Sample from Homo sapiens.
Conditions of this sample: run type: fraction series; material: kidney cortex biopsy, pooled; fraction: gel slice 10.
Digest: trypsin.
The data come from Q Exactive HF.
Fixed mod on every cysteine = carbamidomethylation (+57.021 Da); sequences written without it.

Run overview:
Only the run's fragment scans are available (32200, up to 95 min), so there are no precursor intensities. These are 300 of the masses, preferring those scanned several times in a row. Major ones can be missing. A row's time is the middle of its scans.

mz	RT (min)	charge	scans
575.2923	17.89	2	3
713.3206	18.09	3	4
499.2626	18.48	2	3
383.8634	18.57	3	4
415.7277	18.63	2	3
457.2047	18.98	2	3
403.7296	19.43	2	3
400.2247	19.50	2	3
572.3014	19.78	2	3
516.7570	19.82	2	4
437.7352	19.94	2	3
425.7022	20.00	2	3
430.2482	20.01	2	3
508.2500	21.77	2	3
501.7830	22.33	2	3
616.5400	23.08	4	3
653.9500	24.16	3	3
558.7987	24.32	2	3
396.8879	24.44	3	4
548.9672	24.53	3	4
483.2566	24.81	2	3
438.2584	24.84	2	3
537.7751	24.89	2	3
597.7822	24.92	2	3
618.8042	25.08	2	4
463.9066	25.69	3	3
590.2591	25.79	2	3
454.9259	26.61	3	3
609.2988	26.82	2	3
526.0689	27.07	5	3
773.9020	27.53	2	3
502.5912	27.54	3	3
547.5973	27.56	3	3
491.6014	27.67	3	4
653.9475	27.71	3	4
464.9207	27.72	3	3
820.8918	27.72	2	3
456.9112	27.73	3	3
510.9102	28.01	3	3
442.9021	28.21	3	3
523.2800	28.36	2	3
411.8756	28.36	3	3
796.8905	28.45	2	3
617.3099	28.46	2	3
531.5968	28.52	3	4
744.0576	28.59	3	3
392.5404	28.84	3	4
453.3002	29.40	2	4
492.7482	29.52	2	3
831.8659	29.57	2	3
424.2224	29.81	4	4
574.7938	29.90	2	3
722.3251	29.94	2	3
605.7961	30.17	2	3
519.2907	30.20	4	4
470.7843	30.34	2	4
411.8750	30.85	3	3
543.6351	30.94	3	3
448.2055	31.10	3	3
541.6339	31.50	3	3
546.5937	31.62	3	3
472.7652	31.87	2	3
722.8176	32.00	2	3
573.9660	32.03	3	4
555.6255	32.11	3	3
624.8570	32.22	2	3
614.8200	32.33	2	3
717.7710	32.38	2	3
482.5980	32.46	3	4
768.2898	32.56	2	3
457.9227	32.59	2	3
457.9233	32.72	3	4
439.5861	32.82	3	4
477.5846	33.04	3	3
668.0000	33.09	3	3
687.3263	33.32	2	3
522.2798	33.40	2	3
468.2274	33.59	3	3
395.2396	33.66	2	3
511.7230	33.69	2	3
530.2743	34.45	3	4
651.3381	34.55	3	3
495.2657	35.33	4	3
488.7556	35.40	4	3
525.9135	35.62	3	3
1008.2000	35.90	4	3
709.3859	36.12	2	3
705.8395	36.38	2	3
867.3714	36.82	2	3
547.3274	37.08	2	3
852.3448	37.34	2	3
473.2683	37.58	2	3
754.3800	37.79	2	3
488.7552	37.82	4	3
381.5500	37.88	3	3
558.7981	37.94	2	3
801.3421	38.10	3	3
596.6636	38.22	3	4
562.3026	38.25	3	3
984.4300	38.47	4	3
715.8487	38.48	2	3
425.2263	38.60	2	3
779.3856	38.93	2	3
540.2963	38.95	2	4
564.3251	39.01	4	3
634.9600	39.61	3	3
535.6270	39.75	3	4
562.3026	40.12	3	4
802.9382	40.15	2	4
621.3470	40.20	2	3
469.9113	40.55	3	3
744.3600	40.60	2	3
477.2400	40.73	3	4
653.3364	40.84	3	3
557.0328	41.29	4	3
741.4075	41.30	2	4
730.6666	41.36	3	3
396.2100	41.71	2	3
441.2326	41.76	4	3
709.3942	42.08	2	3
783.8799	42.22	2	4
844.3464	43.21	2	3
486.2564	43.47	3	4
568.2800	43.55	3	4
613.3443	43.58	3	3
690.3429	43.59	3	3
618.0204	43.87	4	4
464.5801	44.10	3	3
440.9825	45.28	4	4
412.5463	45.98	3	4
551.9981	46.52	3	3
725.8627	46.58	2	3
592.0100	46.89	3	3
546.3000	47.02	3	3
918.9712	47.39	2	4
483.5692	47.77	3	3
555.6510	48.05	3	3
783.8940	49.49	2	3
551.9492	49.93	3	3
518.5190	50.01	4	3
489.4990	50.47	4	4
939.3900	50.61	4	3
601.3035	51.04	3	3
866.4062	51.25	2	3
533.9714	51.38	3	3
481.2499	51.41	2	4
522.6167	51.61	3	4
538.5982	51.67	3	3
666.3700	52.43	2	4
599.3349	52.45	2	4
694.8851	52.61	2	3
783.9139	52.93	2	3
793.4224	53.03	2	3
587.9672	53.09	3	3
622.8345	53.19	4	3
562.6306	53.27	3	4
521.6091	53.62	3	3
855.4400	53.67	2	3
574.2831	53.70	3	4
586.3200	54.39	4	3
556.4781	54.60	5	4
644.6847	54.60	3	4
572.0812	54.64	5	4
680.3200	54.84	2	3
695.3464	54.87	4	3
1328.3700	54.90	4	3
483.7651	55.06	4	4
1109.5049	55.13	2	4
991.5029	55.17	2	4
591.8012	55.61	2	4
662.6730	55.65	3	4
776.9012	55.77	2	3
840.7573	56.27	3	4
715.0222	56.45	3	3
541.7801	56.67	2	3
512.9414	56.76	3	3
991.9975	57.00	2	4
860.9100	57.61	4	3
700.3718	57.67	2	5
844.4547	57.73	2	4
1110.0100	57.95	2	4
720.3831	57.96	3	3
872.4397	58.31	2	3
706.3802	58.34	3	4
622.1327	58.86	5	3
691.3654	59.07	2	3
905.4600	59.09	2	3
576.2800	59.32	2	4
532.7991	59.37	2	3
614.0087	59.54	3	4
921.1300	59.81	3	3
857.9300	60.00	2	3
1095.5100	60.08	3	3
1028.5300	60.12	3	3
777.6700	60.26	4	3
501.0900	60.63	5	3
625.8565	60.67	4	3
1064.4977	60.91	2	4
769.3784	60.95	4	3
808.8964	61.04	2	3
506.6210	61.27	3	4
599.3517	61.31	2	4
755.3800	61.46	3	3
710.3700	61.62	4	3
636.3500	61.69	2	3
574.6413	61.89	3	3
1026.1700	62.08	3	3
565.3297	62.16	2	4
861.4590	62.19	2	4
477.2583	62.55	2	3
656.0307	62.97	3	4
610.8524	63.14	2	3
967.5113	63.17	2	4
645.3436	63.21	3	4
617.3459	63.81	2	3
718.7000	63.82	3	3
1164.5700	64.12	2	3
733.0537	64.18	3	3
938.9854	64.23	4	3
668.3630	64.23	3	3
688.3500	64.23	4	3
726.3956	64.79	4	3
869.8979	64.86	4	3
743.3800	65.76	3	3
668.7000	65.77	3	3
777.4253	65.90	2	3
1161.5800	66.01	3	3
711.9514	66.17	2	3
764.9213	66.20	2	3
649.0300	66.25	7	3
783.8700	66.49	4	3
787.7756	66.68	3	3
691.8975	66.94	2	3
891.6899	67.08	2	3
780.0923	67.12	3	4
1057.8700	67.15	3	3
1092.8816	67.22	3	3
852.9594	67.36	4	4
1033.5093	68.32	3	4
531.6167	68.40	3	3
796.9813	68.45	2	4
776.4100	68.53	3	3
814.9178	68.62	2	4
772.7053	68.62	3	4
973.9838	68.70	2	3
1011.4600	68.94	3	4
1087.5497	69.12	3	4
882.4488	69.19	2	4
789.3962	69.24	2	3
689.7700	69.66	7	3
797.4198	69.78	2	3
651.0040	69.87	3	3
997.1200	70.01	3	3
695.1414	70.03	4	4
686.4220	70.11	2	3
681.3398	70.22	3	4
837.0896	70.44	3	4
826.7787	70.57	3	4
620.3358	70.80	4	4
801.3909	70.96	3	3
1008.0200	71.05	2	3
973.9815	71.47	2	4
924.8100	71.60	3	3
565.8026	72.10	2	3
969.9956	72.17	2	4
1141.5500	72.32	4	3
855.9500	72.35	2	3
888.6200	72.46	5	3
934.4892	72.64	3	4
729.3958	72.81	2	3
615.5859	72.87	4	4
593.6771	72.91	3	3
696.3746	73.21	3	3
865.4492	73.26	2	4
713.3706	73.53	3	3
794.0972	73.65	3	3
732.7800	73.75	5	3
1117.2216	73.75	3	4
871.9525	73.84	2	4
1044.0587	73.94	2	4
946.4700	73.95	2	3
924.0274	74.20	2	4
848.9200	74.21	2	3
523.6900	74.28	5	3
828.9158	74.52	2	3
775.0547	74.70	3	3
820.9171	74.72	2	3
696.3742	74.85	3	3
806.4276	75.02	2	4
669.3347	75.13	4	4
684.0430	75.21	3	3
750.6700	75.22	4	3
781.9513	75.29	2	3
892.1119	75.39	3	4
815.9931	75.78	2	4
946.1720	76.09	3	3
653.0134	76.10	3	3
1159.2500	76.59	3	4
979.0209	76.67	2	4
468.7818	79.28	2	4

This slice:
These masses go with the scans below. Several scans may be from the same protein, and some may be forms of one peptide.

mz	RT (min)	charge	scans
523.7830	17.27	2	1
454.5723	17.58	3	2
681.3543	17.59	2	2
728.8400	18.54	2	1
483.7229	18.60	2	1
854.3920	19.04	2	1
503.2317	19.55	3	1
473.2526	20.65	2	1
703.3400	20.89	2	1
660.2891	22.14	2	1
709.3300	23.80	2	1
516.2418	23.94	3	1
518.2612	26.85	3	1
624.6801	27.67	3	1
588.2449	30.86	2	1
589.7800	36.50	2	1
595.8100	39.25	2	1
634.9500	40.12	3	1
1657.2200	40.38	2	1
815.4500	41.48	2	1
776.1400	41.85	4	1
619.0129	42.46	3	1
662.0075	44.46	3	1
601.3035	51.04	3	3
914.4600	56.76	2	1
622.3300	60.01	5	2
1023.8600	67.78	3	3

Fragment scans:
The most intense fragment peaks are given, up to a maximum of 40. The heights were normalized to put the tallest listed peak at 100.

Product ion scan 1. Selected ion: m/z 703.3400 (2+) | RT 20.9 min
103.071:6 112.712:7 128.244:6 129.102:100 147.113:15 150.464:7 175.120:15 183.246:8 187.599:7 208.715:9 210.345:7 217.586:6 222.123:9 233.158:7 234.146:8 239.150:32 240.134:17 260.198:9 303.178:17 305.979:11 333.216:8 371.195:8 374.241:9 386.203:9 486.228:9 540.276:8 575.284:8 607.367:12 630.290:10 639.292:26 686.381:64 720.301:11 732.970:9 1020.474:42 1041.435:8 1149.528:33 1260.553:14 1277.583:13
Proposed sequence: KQESSCPSQNLK [high, 99%]
Protein: DCC-interacting protein 13-beta (APPL2, Q8NEU8)
Annotated peaks:
ion	m/z
y1 +K	147.11
y2 +L	260.20
y3 +N	374.24
y6 +PSQ	686.38
y9 +SSC	1020.47
y10 +E	1149.53
y11 +Q	1277.58
y11^2+	639.29
b3 +KQE	386.20
b6 +SSC	720.30
b11^2+	630.29
y1-H2O	129.10
y11-NH3	1260.55
b2-H2O	239.15
b2-NH3	240.13
int PSQNL	540.28

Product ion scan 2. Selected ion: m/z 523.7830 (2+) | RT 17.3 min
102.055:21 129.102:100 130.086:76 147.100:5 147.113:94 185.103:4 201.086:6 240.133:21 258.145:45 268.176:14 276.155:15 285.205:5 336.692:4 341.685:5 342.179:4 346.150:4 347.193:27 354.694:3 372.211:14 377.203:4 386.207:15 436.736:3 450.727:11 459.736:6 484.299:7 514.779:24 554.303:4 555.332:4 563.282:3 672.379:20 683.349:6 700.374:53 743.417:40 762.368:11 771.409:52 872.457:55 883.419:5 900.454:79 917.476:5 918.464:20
Proposed sequence: KRAQSEAEK [high, 99%]
Protein: Moesin (MSN, P26038)
Annotated peaks:
ion	m/z
y1 +K	147.11
y2 +E	276.16
y3 +A	347.19
y7	762.37
y8 +R	918.46
y8^2+	459.74
b2 +KR	285.21
b4 +AQ	484.30
b6 +SE	700.37
b7 +A	771.41
b7^2+	386.21
b8 +E	900.45
b8^2+	450.73
y1-H2O	129.10
y1-NH3	130.09
y2-H2O	258.15
b2-NH3	268.18
b5-NH3	554.30
b6-NH3	683.35
b6-H2O^2+	341.69
b6-NH3^2+	342.18
b7-H2O^2+	377.20
b8-NH3	883.42
a6	672.38
a7	743.42
a8	872.46
parent-H2O^2+	514.78
int EA	201.09
imm E	102.06

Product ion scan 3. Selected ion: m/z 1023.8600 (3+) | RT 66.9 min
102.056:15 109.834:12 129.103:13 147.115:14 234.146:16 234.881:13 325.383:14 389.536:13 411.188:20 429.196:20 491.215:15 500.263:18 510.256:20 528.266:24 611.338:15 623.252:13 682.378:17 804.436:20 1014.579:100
Proposed sequence: none found

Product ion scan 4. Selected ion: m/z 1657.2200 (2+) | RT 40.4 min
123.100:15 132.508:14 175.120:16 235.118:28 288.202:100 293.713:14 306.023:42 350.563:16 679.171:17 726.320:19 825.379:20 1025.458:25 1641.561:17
Proposed sequence: TAMSTPHVAEPAENEQDEQDENGAEASADLR isolated at M+1 [low, 45%]; else TAMSTPHVAEPAENEQDEQDEN[+0.9840]GAEASADLR [very low, 10%]; else something unlisted [low, 45%]
Protein: Moesin (MSN, P26038), if the peptide is right
Annotated peaks, assuming the first:
ion	m/z
y1 +R	175.12
y2 +L	288.20
b7	726.32
b8 +V	825.38
b10 +AE	1025.46
int PH	235.12

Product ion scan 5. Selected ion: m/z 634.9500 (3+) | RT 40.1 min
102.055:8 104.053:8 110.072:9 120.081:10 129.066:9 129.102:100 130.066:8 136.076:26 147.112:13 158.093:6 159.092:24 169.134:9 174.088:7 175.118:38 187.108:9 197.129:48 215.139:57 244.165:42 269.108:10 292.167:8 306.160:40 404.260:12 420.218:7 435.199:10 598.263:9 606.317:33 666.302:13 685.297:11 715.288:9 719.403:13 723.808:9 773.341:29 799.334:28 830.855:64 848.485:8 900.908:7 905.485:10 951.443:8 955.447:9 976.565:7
Proposed sequence: EIDVDRSGTMNSYEMR [high, 99%]
Protein: Calpain-2 catalytic subunit (CAPN2, P17655)
Annotated peaks:
ion	m/z
y1 +R	175.12
y2 +M	306.16
y3 +E	435.20
y4 +Y	598.26
y5 +S	685.30
y6 +N	799.33
y11^2+	666.30
y12^2+ +D	723.81
y13^2+ +V	773.34
y14^2+ +D	830.86
y1-NH3	158.09
y12-NH3^2+	715.29
b9-H2O	955.45
a1	102.06
a2	215.14
imm M	104.05
imm Y	136.08
Likely also present: MHEDINEEWISDKTR (3+), giving b2 269.11, y3 404.26, y5 606.32, y6 719.40, y7 905.49

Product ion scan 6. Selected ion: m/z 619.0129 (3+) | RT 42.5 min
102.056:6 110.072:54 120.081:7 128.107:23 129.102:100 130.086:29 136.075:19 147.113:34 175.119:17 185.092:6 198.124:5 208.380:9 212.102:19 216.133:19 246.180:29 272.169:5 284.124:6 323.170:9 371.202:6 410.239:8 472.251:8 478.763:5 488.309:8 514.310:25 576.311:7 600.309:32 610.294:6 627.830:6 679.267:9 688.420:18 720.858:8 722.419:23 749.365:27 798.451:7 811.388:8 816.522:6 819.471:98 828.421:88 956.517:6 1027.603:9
Proposed sequence: RDVTQLDPNKSLLEVK [high, 99%]
Protein: FAS-associated factor 1 (FAF1, Q9UNN5)
Annotated peaks:
ion	m/z
y1 +K	147.11
y2 +V	246.18
y4 +LE	488.31
y6 +SL	688.42
y7 +K	816.52
y9 +PN	1027.60
y9^2+	514.31
b3 +RDV	371.20
b4 +T	472.25
b5 +Q	600.31
b7 +LD	828.42
b11^2+	627.83
y1-H2O	129.10
y1-NH3	130.09
b7-NH3	811.39
imm E	102.06

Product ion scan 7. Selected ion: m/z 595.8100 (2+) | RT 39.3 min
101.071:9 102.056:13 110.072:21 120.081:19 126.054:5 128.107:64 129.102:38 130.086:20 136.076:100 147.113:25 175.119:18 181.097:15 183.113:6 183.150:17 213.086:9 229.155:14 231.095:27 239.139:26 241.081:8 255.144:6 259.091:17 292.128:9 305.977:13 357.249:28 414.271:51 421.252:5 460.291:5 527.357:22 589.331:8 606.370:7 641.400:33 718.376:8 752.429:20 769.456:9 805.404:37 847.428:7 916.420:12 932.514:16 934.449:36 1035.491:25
Proposed sequence: EEYQNLGPIK [fairly high, 90%]
Protein: Na(+)/dicarboxylate cotransporter 3 (SLC13A3, Q8WWT9)
Annotated peaks:
ion	m/z
y1 +K	147.11
y3 +PI	357.25
y4 +G	414.27
y5 +L	527.36
y6 +N	641.40
y7 +Q	769.46
y8 +Y	932.51
b2 +EE	259.09
y1-H2O	129.10
y1-NH3	130.09
y7-NH3	752.43
b2-H2O	241.08
a1	102.06
a2	231.10
int YQ	292.13
imm Q	101.07
imm Y	136.08

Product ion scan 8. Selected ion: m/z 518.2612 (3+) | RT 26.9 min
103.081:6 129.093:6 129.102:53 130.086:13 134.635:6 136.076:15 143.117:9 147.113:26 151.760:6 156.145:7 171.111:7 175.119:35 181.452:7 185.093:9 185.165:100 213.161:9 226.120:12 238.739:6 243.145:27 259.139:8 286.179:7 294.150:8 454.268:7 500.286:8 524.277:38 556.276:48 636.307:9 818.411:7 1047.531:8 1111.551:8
Proposed sequence: VINDPSYKENVM[+15.9949]K [fairly high, 90%]
Protein: UDP-glucuronosyltransferase 2B7 (UGT2B7, P16662) (or a close relative)
Annotated peaks:
ion	m/z
y1 +K	147.11
y2 +M[+15.9949]	294.15
y5 +ENV	636.31
y9	1111.55
y9^2+	556.28
b2 +VI	213.16
y1-H2O	129.10
y1-NH3	130.09
y9-CH4SO^2+	524.28
a2	185.17
int PS	185.09
imm Y	136.08

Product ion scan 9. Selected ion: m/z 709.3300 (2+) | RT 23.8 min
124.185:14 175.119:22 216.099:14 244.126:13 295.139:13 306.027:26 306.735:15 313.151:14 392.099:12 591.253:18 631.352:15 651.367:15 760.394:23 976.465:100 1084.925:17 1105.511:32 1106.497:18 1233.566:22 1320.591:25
Proposed sequence: PSQESEENTAAVR [high, 99%]
Protein: Na(+)/dicarboxylate cotransporter 3 (SLC13A3, Q8WWT9)
Annotated peaks:
ion	m/z
y1 +R	175.12
y6	631.35
y7 +E	760.39
y9 +SE	976.47
y10 +E	1105.51
y11 +Q	1233.57
y12 +S	1320.59
b3 +PSQ	313.15
b3-H2O	295.14
int SQ	216.10

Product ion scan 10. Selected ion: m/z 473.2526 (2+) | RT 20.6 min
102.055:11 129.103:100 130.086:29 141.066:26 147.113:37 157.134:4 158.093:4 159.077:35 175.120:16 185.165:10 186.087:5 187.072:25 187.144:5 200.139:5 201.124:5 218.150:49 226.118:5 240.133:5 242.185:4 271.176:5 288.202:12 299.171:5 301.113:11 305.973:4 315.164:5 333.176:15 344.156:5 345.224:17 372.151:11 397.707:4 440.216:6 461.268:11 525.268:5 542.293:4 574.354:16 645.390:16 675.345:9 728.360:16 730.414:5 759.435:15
Proposed sequence: GENALKDAK [high, 99%]
Protein: Keratin, type II cytoskeletal 1 (KRT1, P04264) (or a close relative), a common contaminant
Annotated peaks:
ion	m/z
y1 +K	147.11
y2 +A	218.15
y3 +D	333.18
y4 +K	461.27
y5 +L	574.35
y6 +A	645.39
y7 +N	759.44
b2 +GE	187.07
b3 +N	301.11
b4 +A	372.15
b7 +LKD	728.36
y1-H2O	129.10
y1-NH3	130.09
y2-H2O	200.14
y2-NH3	201.12
y3-H2O	315.16
a2	159.08
a4	344.16
int NA-CO	158.09
int NA	186.09
int LK	242.19
int NAL	299.17
imm E	102.06

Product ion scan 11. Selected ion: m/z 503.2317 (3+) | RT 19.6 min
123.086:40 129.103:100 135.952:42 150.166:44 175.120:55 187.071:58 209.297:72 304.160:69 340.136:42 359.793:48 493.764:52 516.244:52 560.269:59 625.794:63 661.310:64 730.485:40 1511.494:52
Proposed sequence: ADAMAKDRSEEER [fairly high, 90%]
Protein: Moesin (MSN, P26038)
Annotated peaks:
ion	m/z
y1 +R	175.12
y2 +E	304.16
y9^2+	560.27
y10^2+ +M	625.79
y11^2+ +A	661.31
b2 +AD	187.07
y8-NH3^2+	516.24

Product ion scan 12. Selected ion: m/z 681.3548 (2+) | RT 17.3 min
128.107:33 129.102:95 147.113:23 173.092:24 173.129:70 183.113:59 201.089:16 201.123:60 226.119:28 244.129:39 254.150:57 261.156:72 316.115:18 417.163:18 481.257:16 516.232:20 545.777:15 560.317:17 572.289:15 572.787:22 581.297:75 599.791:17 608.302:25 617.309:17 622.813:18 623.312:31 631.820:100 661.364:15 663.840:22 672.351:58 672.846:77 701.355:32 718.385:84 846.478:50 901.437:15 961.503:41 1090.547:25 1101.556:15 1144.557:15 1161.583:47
Proposed sequence: VTAEDKGTGNKNK [high, 99%]
Protein: Endoplasmic reticulum chaperone BiP (HSPA5, P11021)
Annotated peaks:
ion	m/z
y1 +K	147.11
y2 +N	261.16
y5 +GNK	560.32
y6 +T	661.36
y7 +G	718.39
y8 +K	846.48
y9 +D	961.50
y9^2+	481.26
y10 +E	1090.55
y10^2+	545.78
y11 +A	1161.58
y11^2+	581.30
y12^2+ +T	631.82
b2 +VT	201.12
b5 +AED	516.23
b11	1101.56
b12^2+ +N	608.30
y1-H2O	129.10
y2-NH3	244.13
y11-NH3	1144.56
y11-H2O^2+	572.29
y11-NH3^2+	572.79
y12-H2O^2+	622.81
y12-NH3^2+	623.31
b2-H2O	183.11
b3-H2O	254.15
b12-NH3^2+	599.79
a2	173.13
parent-H2O^2+	672.35
parent-NH3^2+	672.85
int TA	173.09
int AE	201.09
int AED	316.12
int TAED	417.16

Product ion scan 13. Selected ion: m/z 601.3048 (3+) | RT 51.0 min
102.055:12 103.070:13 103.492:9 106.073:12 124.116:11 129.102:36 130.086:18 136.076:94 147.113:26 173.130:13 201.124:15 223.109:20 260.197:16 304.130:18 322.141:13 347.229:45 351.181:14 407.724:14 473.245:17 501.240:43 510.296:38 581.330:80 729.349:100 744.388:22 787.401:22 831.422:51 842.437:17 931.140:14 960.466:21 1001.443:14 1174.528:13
Proposed sequence: IDTRNELESYAYSLK [high, 99%]
Protein: Endoplasmic reticulum chaperone BiP (HSPA5, P11021)
Annotated peaks:
ion	m/z
y1 +K	147.11
y2 +L	260.20
y3 +S	347.23
y4 +Y	510.30
y5 +A	581.33
y6 +Y	744.39
y7 +S	831.42
y8 +E	960.47
y13^2+	787.40
b6	729.35
b7 +L	842.44
y1-H2O	129.10
y1-NH3	130.09
a2	201.12
int SYA-H2O	304.13
int SYA	322.14
int TRNE	501.24
imm E	102.06
imm Y	136.08

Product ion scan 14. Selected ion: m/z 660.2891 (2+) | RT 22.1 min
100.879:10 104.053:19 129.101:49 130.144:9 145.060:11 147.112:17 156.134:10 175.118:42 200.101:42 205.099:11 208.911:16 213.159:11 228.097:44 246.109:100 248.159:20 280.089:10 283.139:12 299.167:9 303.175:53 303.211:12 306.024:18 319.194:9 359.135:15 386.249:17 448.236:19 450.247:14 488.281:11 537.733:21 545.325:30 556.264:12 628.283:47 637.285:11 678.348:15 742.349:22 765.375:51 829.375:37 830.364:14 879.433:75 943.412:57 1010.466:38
Proposed sequence: SGTMNSYEM[+15.9949]RK [high, 99%]
Protein: Calpain-2 catalytic subunit (CAPN2, P17655)
Annotated peaks:
ion	m/z
y1 +K	147.11
y2 +R	303.21
y3 +M[+15.9949]	450.25
y5 +YE	742.35
y6 +S	829.38
y7 +N	943.41
y8^2+ +M	537.73
b2 +SG	145.06
b3 +T	246.11
y1-H2O	129.10
y3-CH4SO	386.25
y5-CH4SO	678.35
y8-CH4SO	1010.47
b3-H2O	228.10
b4-H2O	359.14
parent-CH4SO^2+	628.28
imm M	104.05

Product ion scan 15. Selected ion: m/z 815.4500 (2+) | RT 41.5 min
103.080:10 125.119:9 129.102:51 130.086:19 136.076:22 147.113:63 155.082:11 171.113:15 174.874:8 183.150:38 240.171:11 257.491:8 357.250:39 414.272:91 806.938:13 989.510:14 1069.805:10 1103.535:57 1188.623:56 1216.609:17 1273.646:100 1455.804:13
Against scan 7, the neutral mass is about 439.28 Da heavier. Recurring here: scan 7's y1, y3 and y4.
Proposed sequence: AVIREEYQNLGPIK [fairly high, 90%]
Protein: Na(+)/dicarboxylate cotransporter 3 (SLC13A3, Q8WWT9)
Annotated peaks:
ion	m/z
y1 +K	147.11
y3 +PI	357.25
y4 +G	414.27
b2 +AV	171.11
b8	989.51
b9 +N	1103.54
b10 +L	1216.61
b11 +G	1273.65
y1-H2O	129.10
y1-NH3	130.09
parent-NH3^2+	806.94
int GP	155.08
imm Y	136.08

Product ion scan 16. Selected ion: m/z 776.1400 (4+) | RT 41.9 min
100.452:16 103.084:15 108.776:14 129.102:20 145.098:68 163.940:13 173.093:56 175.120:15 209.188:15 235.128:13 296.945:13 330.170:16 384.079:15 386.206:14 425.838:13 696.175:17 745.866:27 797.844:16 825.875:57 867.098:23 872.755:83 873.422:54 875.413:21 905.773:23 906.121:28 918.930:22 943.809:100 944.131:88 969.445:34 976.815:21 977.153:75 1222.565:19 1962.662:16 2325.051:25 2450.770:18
Proposed sequence: TAVNVPRQPTVTSVCSETSQELAEGQRR isolated at M+1 [medium, 75%]; else TAVNVPRQ[+0.9840]PTVTSVCSETSQELAEGQRR [very low, 10%]; else something unlisted [very low, 15%]
Protein: PDZ and LIM domain protein 5 (PDLIM5, Q96HC4)
Annotated peaks, assuming the first:
ion	m/z
y1 +R	175.12
y13^2+	745.87
y14^2+ +C	825.88
y15^2+ +V	875.41
y16^2+ +S	918.93
y17^2+ +T	969.45
y23^3+	872.76
y24^3+ +V	905.77
y25^3+ +N	943.81
y26^3+ +V	976.82
b2 +TA	173.09
b4 +VN	386.21
a2	145.10
y26^3+ M+1	977.15

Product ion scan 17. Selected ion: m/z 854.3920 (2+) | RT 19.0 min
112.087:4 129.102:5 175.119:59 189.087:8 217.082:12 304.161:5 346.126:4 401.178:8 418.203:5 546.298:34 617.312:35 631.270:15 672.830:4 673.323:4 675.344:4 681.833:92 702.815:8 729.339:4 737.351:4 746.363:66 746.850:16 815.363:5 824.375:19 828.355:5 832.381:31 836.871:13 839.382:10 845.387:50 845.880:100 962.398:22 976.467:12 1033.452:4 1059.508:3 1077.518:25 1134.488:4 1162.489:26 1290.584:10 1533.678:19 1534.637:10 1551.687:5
Proposed sequence: SEEERTTEAEKNER [high, 99%]
Protein: Moesin (MSN, P26038)
Annotated peaks:
ion	m/z
y1 +R	175.12
y2 +E	304.16
y3 +N	418.20
y4 +K	546.30
y5 +E	675.34
y8 +TEA	976.47
y9 +T	1077.52
y10^2+ +R	617.31
y11^2+ +E	681.83
y12^2+ +E	746.36
b2 +SE	217.08
b3 +E	346.13
b5 +ER	631.27
b8 +TTE	962.40
b9 +A	1033.45
b10 +E	1162.49
b11 +K	1290.58
b12^2+ +N	702.82
b13 +E	1533.68
y3-NH3	401.18
y9-H2O	1059.51
y11-H2O^2+	672.83
y11-NH3^2+	673.32
y12-H2O^2+	737.35
b7-H2O	815.36
a2	189.09
a10	1134.49
parent-H2O^2+	845.39
parent-NH3^2+	845.88
imm R-NH3	112.09

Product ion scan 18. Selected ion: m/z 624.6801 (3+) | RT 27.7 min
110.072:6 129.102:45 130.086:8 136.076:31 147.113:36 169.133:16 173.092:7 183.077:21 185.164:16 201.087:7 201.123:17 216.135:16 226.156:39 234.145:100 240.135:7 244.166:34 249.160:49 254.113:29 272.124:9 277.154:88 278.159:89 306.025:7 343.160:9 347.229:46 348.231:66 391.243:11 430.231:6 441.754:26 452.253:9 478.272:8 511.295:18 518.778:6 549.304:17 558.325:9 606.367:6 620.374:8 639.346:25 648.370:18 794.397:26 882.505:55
Proposed sequence: [+42.0106]-ASAAPKPEPVPVQKGEPK [medium, 80%]; else something unlisted [very low, 20%]
Protein: PDZ and LIM domain protein 5 (PDLIM5, Q96HC4), if the peptide is right
Annotated peaks:
ion	m/z
y1 +K	147.11
y2 +P	244.17
y4 +GE	430.23
y5 +K	558.33
y8 +PVQ	882.51
y8^2+	441.75
b2 +[+42.0106]-AS	201.09
b3 +A	272.12
b4 +A	343.16
b8	794.40
y1-H2O	129.10
y1-NH3	130.09
y2-H2O	226.16
b2-H2O	183.08
b3-H2O	254.11
a2	173.09
int AAP	240.14
int PKPE	452.25
int PKPEP	549.30
int PVQKGE	639.35
int PKPEPV	648.37

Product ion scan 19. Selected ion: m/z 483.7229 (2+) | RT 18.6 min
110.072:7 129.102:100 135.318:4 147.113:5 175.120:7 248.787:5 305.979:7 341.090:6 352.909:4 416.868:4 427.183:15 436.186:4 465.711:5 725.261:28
Proposed sequence: KICECEK [fairly high, 95%]
Protein: Collagen alpha-1(XXVIII) chain (COL28A1, Q2UY09)
Annotated peaks:
ion	m/z
y1 +K	147.11
y3 +CE	436.19
y5 +CE	725.26
y1-H2O	129.10

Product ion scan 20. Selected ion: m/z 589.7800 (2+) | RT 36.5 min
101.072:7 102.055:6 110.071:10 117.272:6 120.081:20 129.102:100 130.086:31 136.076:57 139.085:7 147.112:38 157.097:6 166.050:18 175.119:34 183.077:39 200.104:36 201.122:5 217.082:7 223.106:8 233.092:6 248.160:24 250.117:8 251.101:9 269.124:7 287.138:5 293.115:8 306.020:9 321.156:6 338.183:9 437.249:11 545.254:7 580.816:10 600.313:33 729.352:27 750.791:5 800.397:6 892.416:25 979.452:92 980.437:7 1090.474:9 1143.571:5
Proposed sequence: AQSYEYVYR [high, 99%]
Protein: Acetoacetyl-CoA synthetase (AACS, Q86V21)
Annotated peaks:
ion	m/z
y1 +R	175.12
y2 +Y	338.18
y3 +V	437.25
y4 +Y	600.31
y5 +E	729.35
y6 +Y	892.42
y7 +S	979.45
b2 +AQ	200.10
b3 +S	287.14
y2-NH3	321.16
y8-NH3	1090.47
y8-H2O^2+	545.25
b2-NH3	183.08
b3-H2O	269.12
int SY-CO	223.11
int SY-H2O	233.09
int SY	251.10
int YE	293.12
imm Q	101.07
imm E	102.06
imm Y	136.08

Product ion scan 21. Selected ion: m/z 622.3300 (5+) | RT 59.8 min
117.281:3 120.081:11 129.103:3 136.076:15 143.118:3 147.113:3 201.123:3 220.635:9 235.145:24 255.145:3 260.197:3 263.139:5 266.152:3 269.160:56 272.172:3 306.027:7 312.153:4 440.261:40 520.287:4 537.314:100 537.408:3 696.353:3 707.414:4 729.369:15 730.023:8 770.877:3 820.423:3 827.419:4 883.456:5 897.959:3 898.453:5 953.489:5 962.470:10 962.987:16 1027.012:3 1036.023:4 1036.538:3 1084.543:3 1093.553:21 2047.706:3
Proposed sequence: VYEGERPLTKDN[+0.9840]HLLGTFDLTGIPPAPR [medium, 65%]; else VYEGERPLTKDNHLLGTFDLTGIPPAPR isolated at M+1 [very low, 10%]; else something unlisted [very low, 25%]
Protein: Endoplasmic reticulum chaperone BiP (HSPA5, P11021), if the peptide is right
Annotated peaks, assuming the first:
ion	m/z
y2 +PR	272.17
y4 +PA	440.26
y4^2+	220.64
y5 +P	537.31
y5^2+	269.16
y7 +GI	707.41
b2 +VY	263.14
b13^2+	770.88
b14^2+ +L	827.42
b17^2+ +LGT	962.99
b18^2+ +F	1036.54
y2-NH3	255.15
y5-NH3	520.29
a2	235.15
int PPA	266.15
imm F	120.08
imm Y	136.08

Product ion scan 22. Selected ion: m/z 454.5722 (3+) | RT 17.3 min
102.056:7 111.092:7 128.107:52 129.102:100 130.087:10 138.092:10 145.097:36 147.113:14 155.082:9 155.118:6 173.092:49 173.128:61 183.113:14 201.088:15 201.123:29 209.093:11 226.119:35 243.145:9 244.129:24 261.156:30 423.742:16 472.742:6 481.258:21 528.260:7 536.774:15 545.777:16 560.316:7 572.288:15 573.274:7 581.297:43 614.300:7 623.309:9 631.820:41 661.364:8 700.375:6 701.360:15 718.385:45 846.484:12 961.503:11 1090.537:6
The same neutral mass as scan 12, in a different charge state and at about the same time. Recurring here: that scan's y7, y8, y9, y9^2+, y10, y10^2+, y11^2+ and y12^2+.
Proposed sequence: VTAEDKGTGNKNK [high, 99%]
Protein: Endoplasmic reticulum chaperone BiP (HSPA5, P11021)
Annotated peaks:
ion	m/z
y1 +K	147.11
y2 +N	261.16
y5 +GNK	560.32
y6 +T	661.36
y7 +G	718.39
y8 +K	846.48
y8^2+	423.74
y9 +D	961.50
y9^2+	481.26
y10 +E	1090.54
y10^2+	545.78
y11^2+ +A	581.30
y12^2+ +T	631.82
b2 +VT	201.12
y1-H2O	129.10
y1-NH3	130.09
y2-H2O	243.15
y2-NH3	244.13
y7-H2O	700.38
y9-NH3^2+	472.74
y10-H2O^2+	536.77
y11-H2O^2+	572.29
y12-NH3^2+	623.31
b2-H2O	183.11
a2	173.13
int TA-CO	145.10
int TA-H2O	155.08
int TA	173.09
int AE	201.09
imm E	102.06

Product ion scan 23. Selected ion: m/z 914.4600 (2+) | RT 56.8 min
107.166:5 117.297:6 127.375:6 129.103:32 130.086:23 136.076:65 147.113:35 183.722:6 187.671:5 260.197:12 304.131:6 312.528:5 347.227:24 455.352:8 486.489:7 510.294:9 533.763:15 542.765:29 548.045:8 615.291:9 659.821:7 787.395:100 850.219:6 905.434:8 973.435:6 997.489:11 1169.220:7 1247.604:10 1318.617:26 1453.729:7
Compared with scan 13, the neutral mass is about 26.01 Da heavier. Shared peaks include scan 13's y1, y2, y3, y4 and y13^2+.
Proposed sequence: [+26.0157]-IDTRNELESYAYSLK [fairly high, 85%]; else something unlisted [very low, 15%]
Protein: Endoplasmic reticulum chaperone BiP (HSPA5, P11021)
Annotated peaks:
ion	m/z
y1 +K	147.11
y2 +L	260.20
y3 +S	347.23
y4 +Y	510.29
y13^2+	787.40
b8	997.49
b9^2+ +S	542.77
b10 +Y	1247.60
b11 +A	1318.62
b11^2+	659.82
y1-H2O	129.10
y1-NH3	130.09
b9-H2O^2+	533.76
b10-H2O^2+	615.29
imm Y	136.08

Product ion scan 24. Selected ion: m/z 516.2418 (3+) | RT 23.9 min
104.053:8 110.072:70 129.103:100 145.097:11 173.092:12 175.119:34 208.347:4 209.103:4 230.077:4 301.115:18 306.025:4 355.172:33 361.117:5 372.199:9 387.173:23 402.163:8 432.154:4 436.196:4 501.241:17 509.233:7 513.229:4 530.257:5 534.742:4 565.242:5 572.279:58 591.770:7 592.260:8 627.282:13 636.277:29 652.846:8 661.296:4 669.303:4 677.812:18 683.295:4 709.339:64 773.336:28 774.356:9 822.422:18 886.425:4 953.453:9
Proposed sequence: KTANDMIHAENM[+15.9949]R [high, 99%]
Protein: Moesin (MSN, P26038)
Annotated peaks:
ion	m/z
y1 +R	175.12
y3 +NM[+15.9949]	436.20
y4 +E	565.24
y5 +A	636.28
y6 +H	773.34
y6^2+	387.17
y7 +I	886.43
y8^2+ +M	509.23
b5	530.26
b6 +M	661.30
y3-CH4SO	372.20
y4-CH4SO	501.24
y5-CH4SO	572.28
y6-CH4SO	709.34
y6-CH4SO^2+	355.17
y7-CH4SO	822.42
b5-NH3	513.23
int AND	301.12
int NDM	361.12
int TAND	402.16
int ANDM	432.15
imm M	104.05
imm H	110.07

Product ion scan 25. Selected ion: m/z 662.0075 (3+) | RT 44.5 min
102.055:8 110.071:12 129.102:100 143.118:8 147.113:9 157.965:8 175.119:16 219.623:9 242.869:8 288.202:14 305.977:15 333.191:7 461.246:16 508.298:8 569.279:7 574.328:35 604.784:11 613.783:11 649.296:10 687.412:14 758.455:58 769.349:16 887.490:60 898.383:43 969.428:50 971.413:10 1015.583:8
Proposed sequence: [+26.0157]-ERQEAEEAKEALLQASR [medium, 80%]; else something unlisted [very low, 20%]
Protein: Moesin (MSN, P26038), if the peptide is right
Annotated peaks:
ion	m/z
y1 +R	175.12
y3 +AS	333.19
y4 +Q	461.25
y5 +L	574.33
y6 +L	687.41
y7 +A	758.46
y8 +E	887.49
y9 +K	1015.58
y9^2+	508.30
b4	569.28
b6 +AE	769.35
b7 +E	898.38
b8 +A	969.43
b10^2+ +KE	613.78
b11^2+ +A	649.30
b10-H2O^2+	604.78
imm E	102.06

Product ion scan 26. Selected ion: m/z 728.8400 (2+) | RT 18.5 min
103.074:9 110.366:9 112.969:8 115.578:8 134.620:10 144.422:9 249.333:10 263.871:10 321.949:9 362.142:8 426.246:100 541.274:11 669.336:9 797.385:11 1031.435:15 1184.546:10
Proposed sequence: GSQGDSKQQN[+0.9840]GPPR [fairly high, 90%]
Protein: PDZ and LIM domain protein 5 (PDLIM5, Q96HC4)
Annotated peaks:
ion	m/z
y4	426.25
y5 +N[+0.9840]	541.27
y6 +Q	669.34
y7 +Q	797.39
y11	1184.55
b10	1031.44

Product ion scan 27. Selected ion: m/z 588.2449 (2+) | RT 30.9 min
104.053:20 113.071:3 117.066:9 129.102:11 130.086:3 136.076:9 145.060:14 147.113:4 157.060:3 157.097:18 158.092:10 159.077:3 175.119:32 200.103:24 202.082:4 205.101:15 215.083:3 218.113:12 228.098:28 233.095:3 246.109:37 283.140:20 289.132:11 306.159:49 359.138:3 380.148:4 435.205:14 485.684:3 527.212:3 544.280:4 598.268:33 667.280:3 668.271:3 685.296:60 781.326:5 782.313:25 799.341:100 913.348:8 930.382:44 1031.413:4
Relative to scan 5, the neutral mass is about 727.35 Da lighter. Recurring here: that scan's y1, y2, y3, y4, y5 and y6.
Proposed sequence: SGTMNSYEMR [high, 99%]
Protein: Calpain-2 catalytic subunit (CAPN2, P17655)
Annotated peaks:
ion	m/z
y1 +R	175.12
y2 +M	306.16
y3 +E	435.21
y4 +Y	598.27
y5 +S	685.30
y6 +N	799.34
y7 +M	930.38
y8 +T	1031.41
b2 +SG	145.06
b3 +T	246.11
y1-NH3	158.09
y2-NH3	289.13
y5-H2O	667.28
y5-NH3	668.27
y6-H2O	781.33
y6-NH3	782.31
y7-NH3	913.35
b3-H2O	228.10
b4-H2O	359.14
a2	117.07
a3	218.11
int GT	159.08
int NS	202.08
int TM-CO	205.10
int TM-H2O	215.08
int TM	233.10
int SYE	380.15
imm M	104.05
imm Y	136.08

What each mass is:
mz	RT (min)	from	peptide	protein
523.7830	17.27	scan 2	KRAQSEAEK	MSN
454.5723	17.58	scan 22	VTAEDKGTGNKNK	HSPA5
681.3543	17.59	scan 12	VTAEDKGTGNKNK	HSPA5
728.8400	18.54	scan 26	GSQGDSKQQN[+0.9840]GPPR	PDLIM5
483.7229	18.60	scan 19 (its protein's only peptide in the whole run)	KICECEK	COL28A1 (rests on one peptide)
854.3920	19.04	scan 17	SEEERTTEAEKNER	MSN
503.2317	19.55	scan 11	ADAMAKDRSEEER	MSN
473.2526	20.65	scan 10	GENALKDAK	KRT1 (or a close relative), a contaminant
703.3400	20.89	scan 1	KQESSCPSQNLK	APPL2
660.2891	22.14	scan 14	SGTMNSYEM[+15.9949]RK	CAPN2
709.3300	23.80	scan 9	PSQESEENTAAVR	SLC13A3
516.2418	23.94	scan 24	KTANDMIHAENM[+15.9949]R	MSN
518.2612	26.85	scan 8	VINDPSYKENVM[+15.9949]K	UGT2B7 (or a close relative)
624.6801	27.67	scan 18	[+42.0106]-ASAAPKPEPVPVQKGEPK (uncertain)	PDLIM5, if the peptide is right
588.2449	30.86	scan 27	SGTMNSYEMR	CAPN2
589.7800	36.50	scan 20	AQSYEYVYR	AACS
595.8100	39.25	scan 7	EEYQNLGPIK	SLC13A3
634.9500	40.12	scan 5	EIDVDRSGTMNSYEMR	CAPN2
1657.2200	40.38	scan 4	TAMSTPHVAEPAENEQDEQDENGAEASADLR isolated at M+1 (only a guess)	MSN, if the peptide is right
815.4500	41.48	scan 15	AVIREEYQNLGPIK	SLC13A3
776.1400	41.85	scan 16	TAVNVPRQPTVTSVCSETSQELAEGQRR isolated at M+1 (uncertain)	PDLIM5
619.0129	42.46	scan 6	RDVTQLDPNKSLLEVK	FAF1
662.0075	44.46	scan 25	[+26.0157]-ERQEAEEAKEALLQASR (uncertain)	MSN, if the peptide is right
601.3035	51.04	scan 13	IDTRNELESYAYSLK	HSPA5
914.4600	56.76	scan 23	[+26.0157]-IDTRNELESYAYSLK	HSPA5
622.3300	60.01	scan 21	VYEGERPLTKDN[+0.9840]HLLGTFDLTGIPPAPR (uncertain)	HSPA5, if the peptide is right
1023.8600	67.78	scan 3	no label	-

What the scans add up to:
- Scans 2, 11, 17 and 24: 4 peptides of Moesin (MSN, P26038). These scans cover residues 380-388, 496-517 and 538-550 of its 577 residues. Scans 4 and 25 may belong here too.
- Scans 5, 14 and 27: 3 peptides of Calpain-2 catalytic subunit (CAPN2, P17655). These scans cover residues 613-629 of its 700 residues.
- Scans 7, 9 and 15: 3 peptides of Na(+)/dicarboxylate cotransporter 3 (SLC13A3, Q8WWT9). These scans cover residues 172-184 and 326-339 of its 602 residues.
- Scans 12, 13, 22 and 23: 2 peptides of Endoplasmic reticulum chaperone BiP (HSPA5, P11021). These scans cover residues 511-523 and 559-573 of its 654 residues. Scan 21 may belong here too.
- Scans 16 and 26: 2 peptides of PDZ and LIM domain protein 5 (PDLIM5, Q96HC4). These scans cover residues 199-240 of its 596 residues. Scan 18 may belong here too.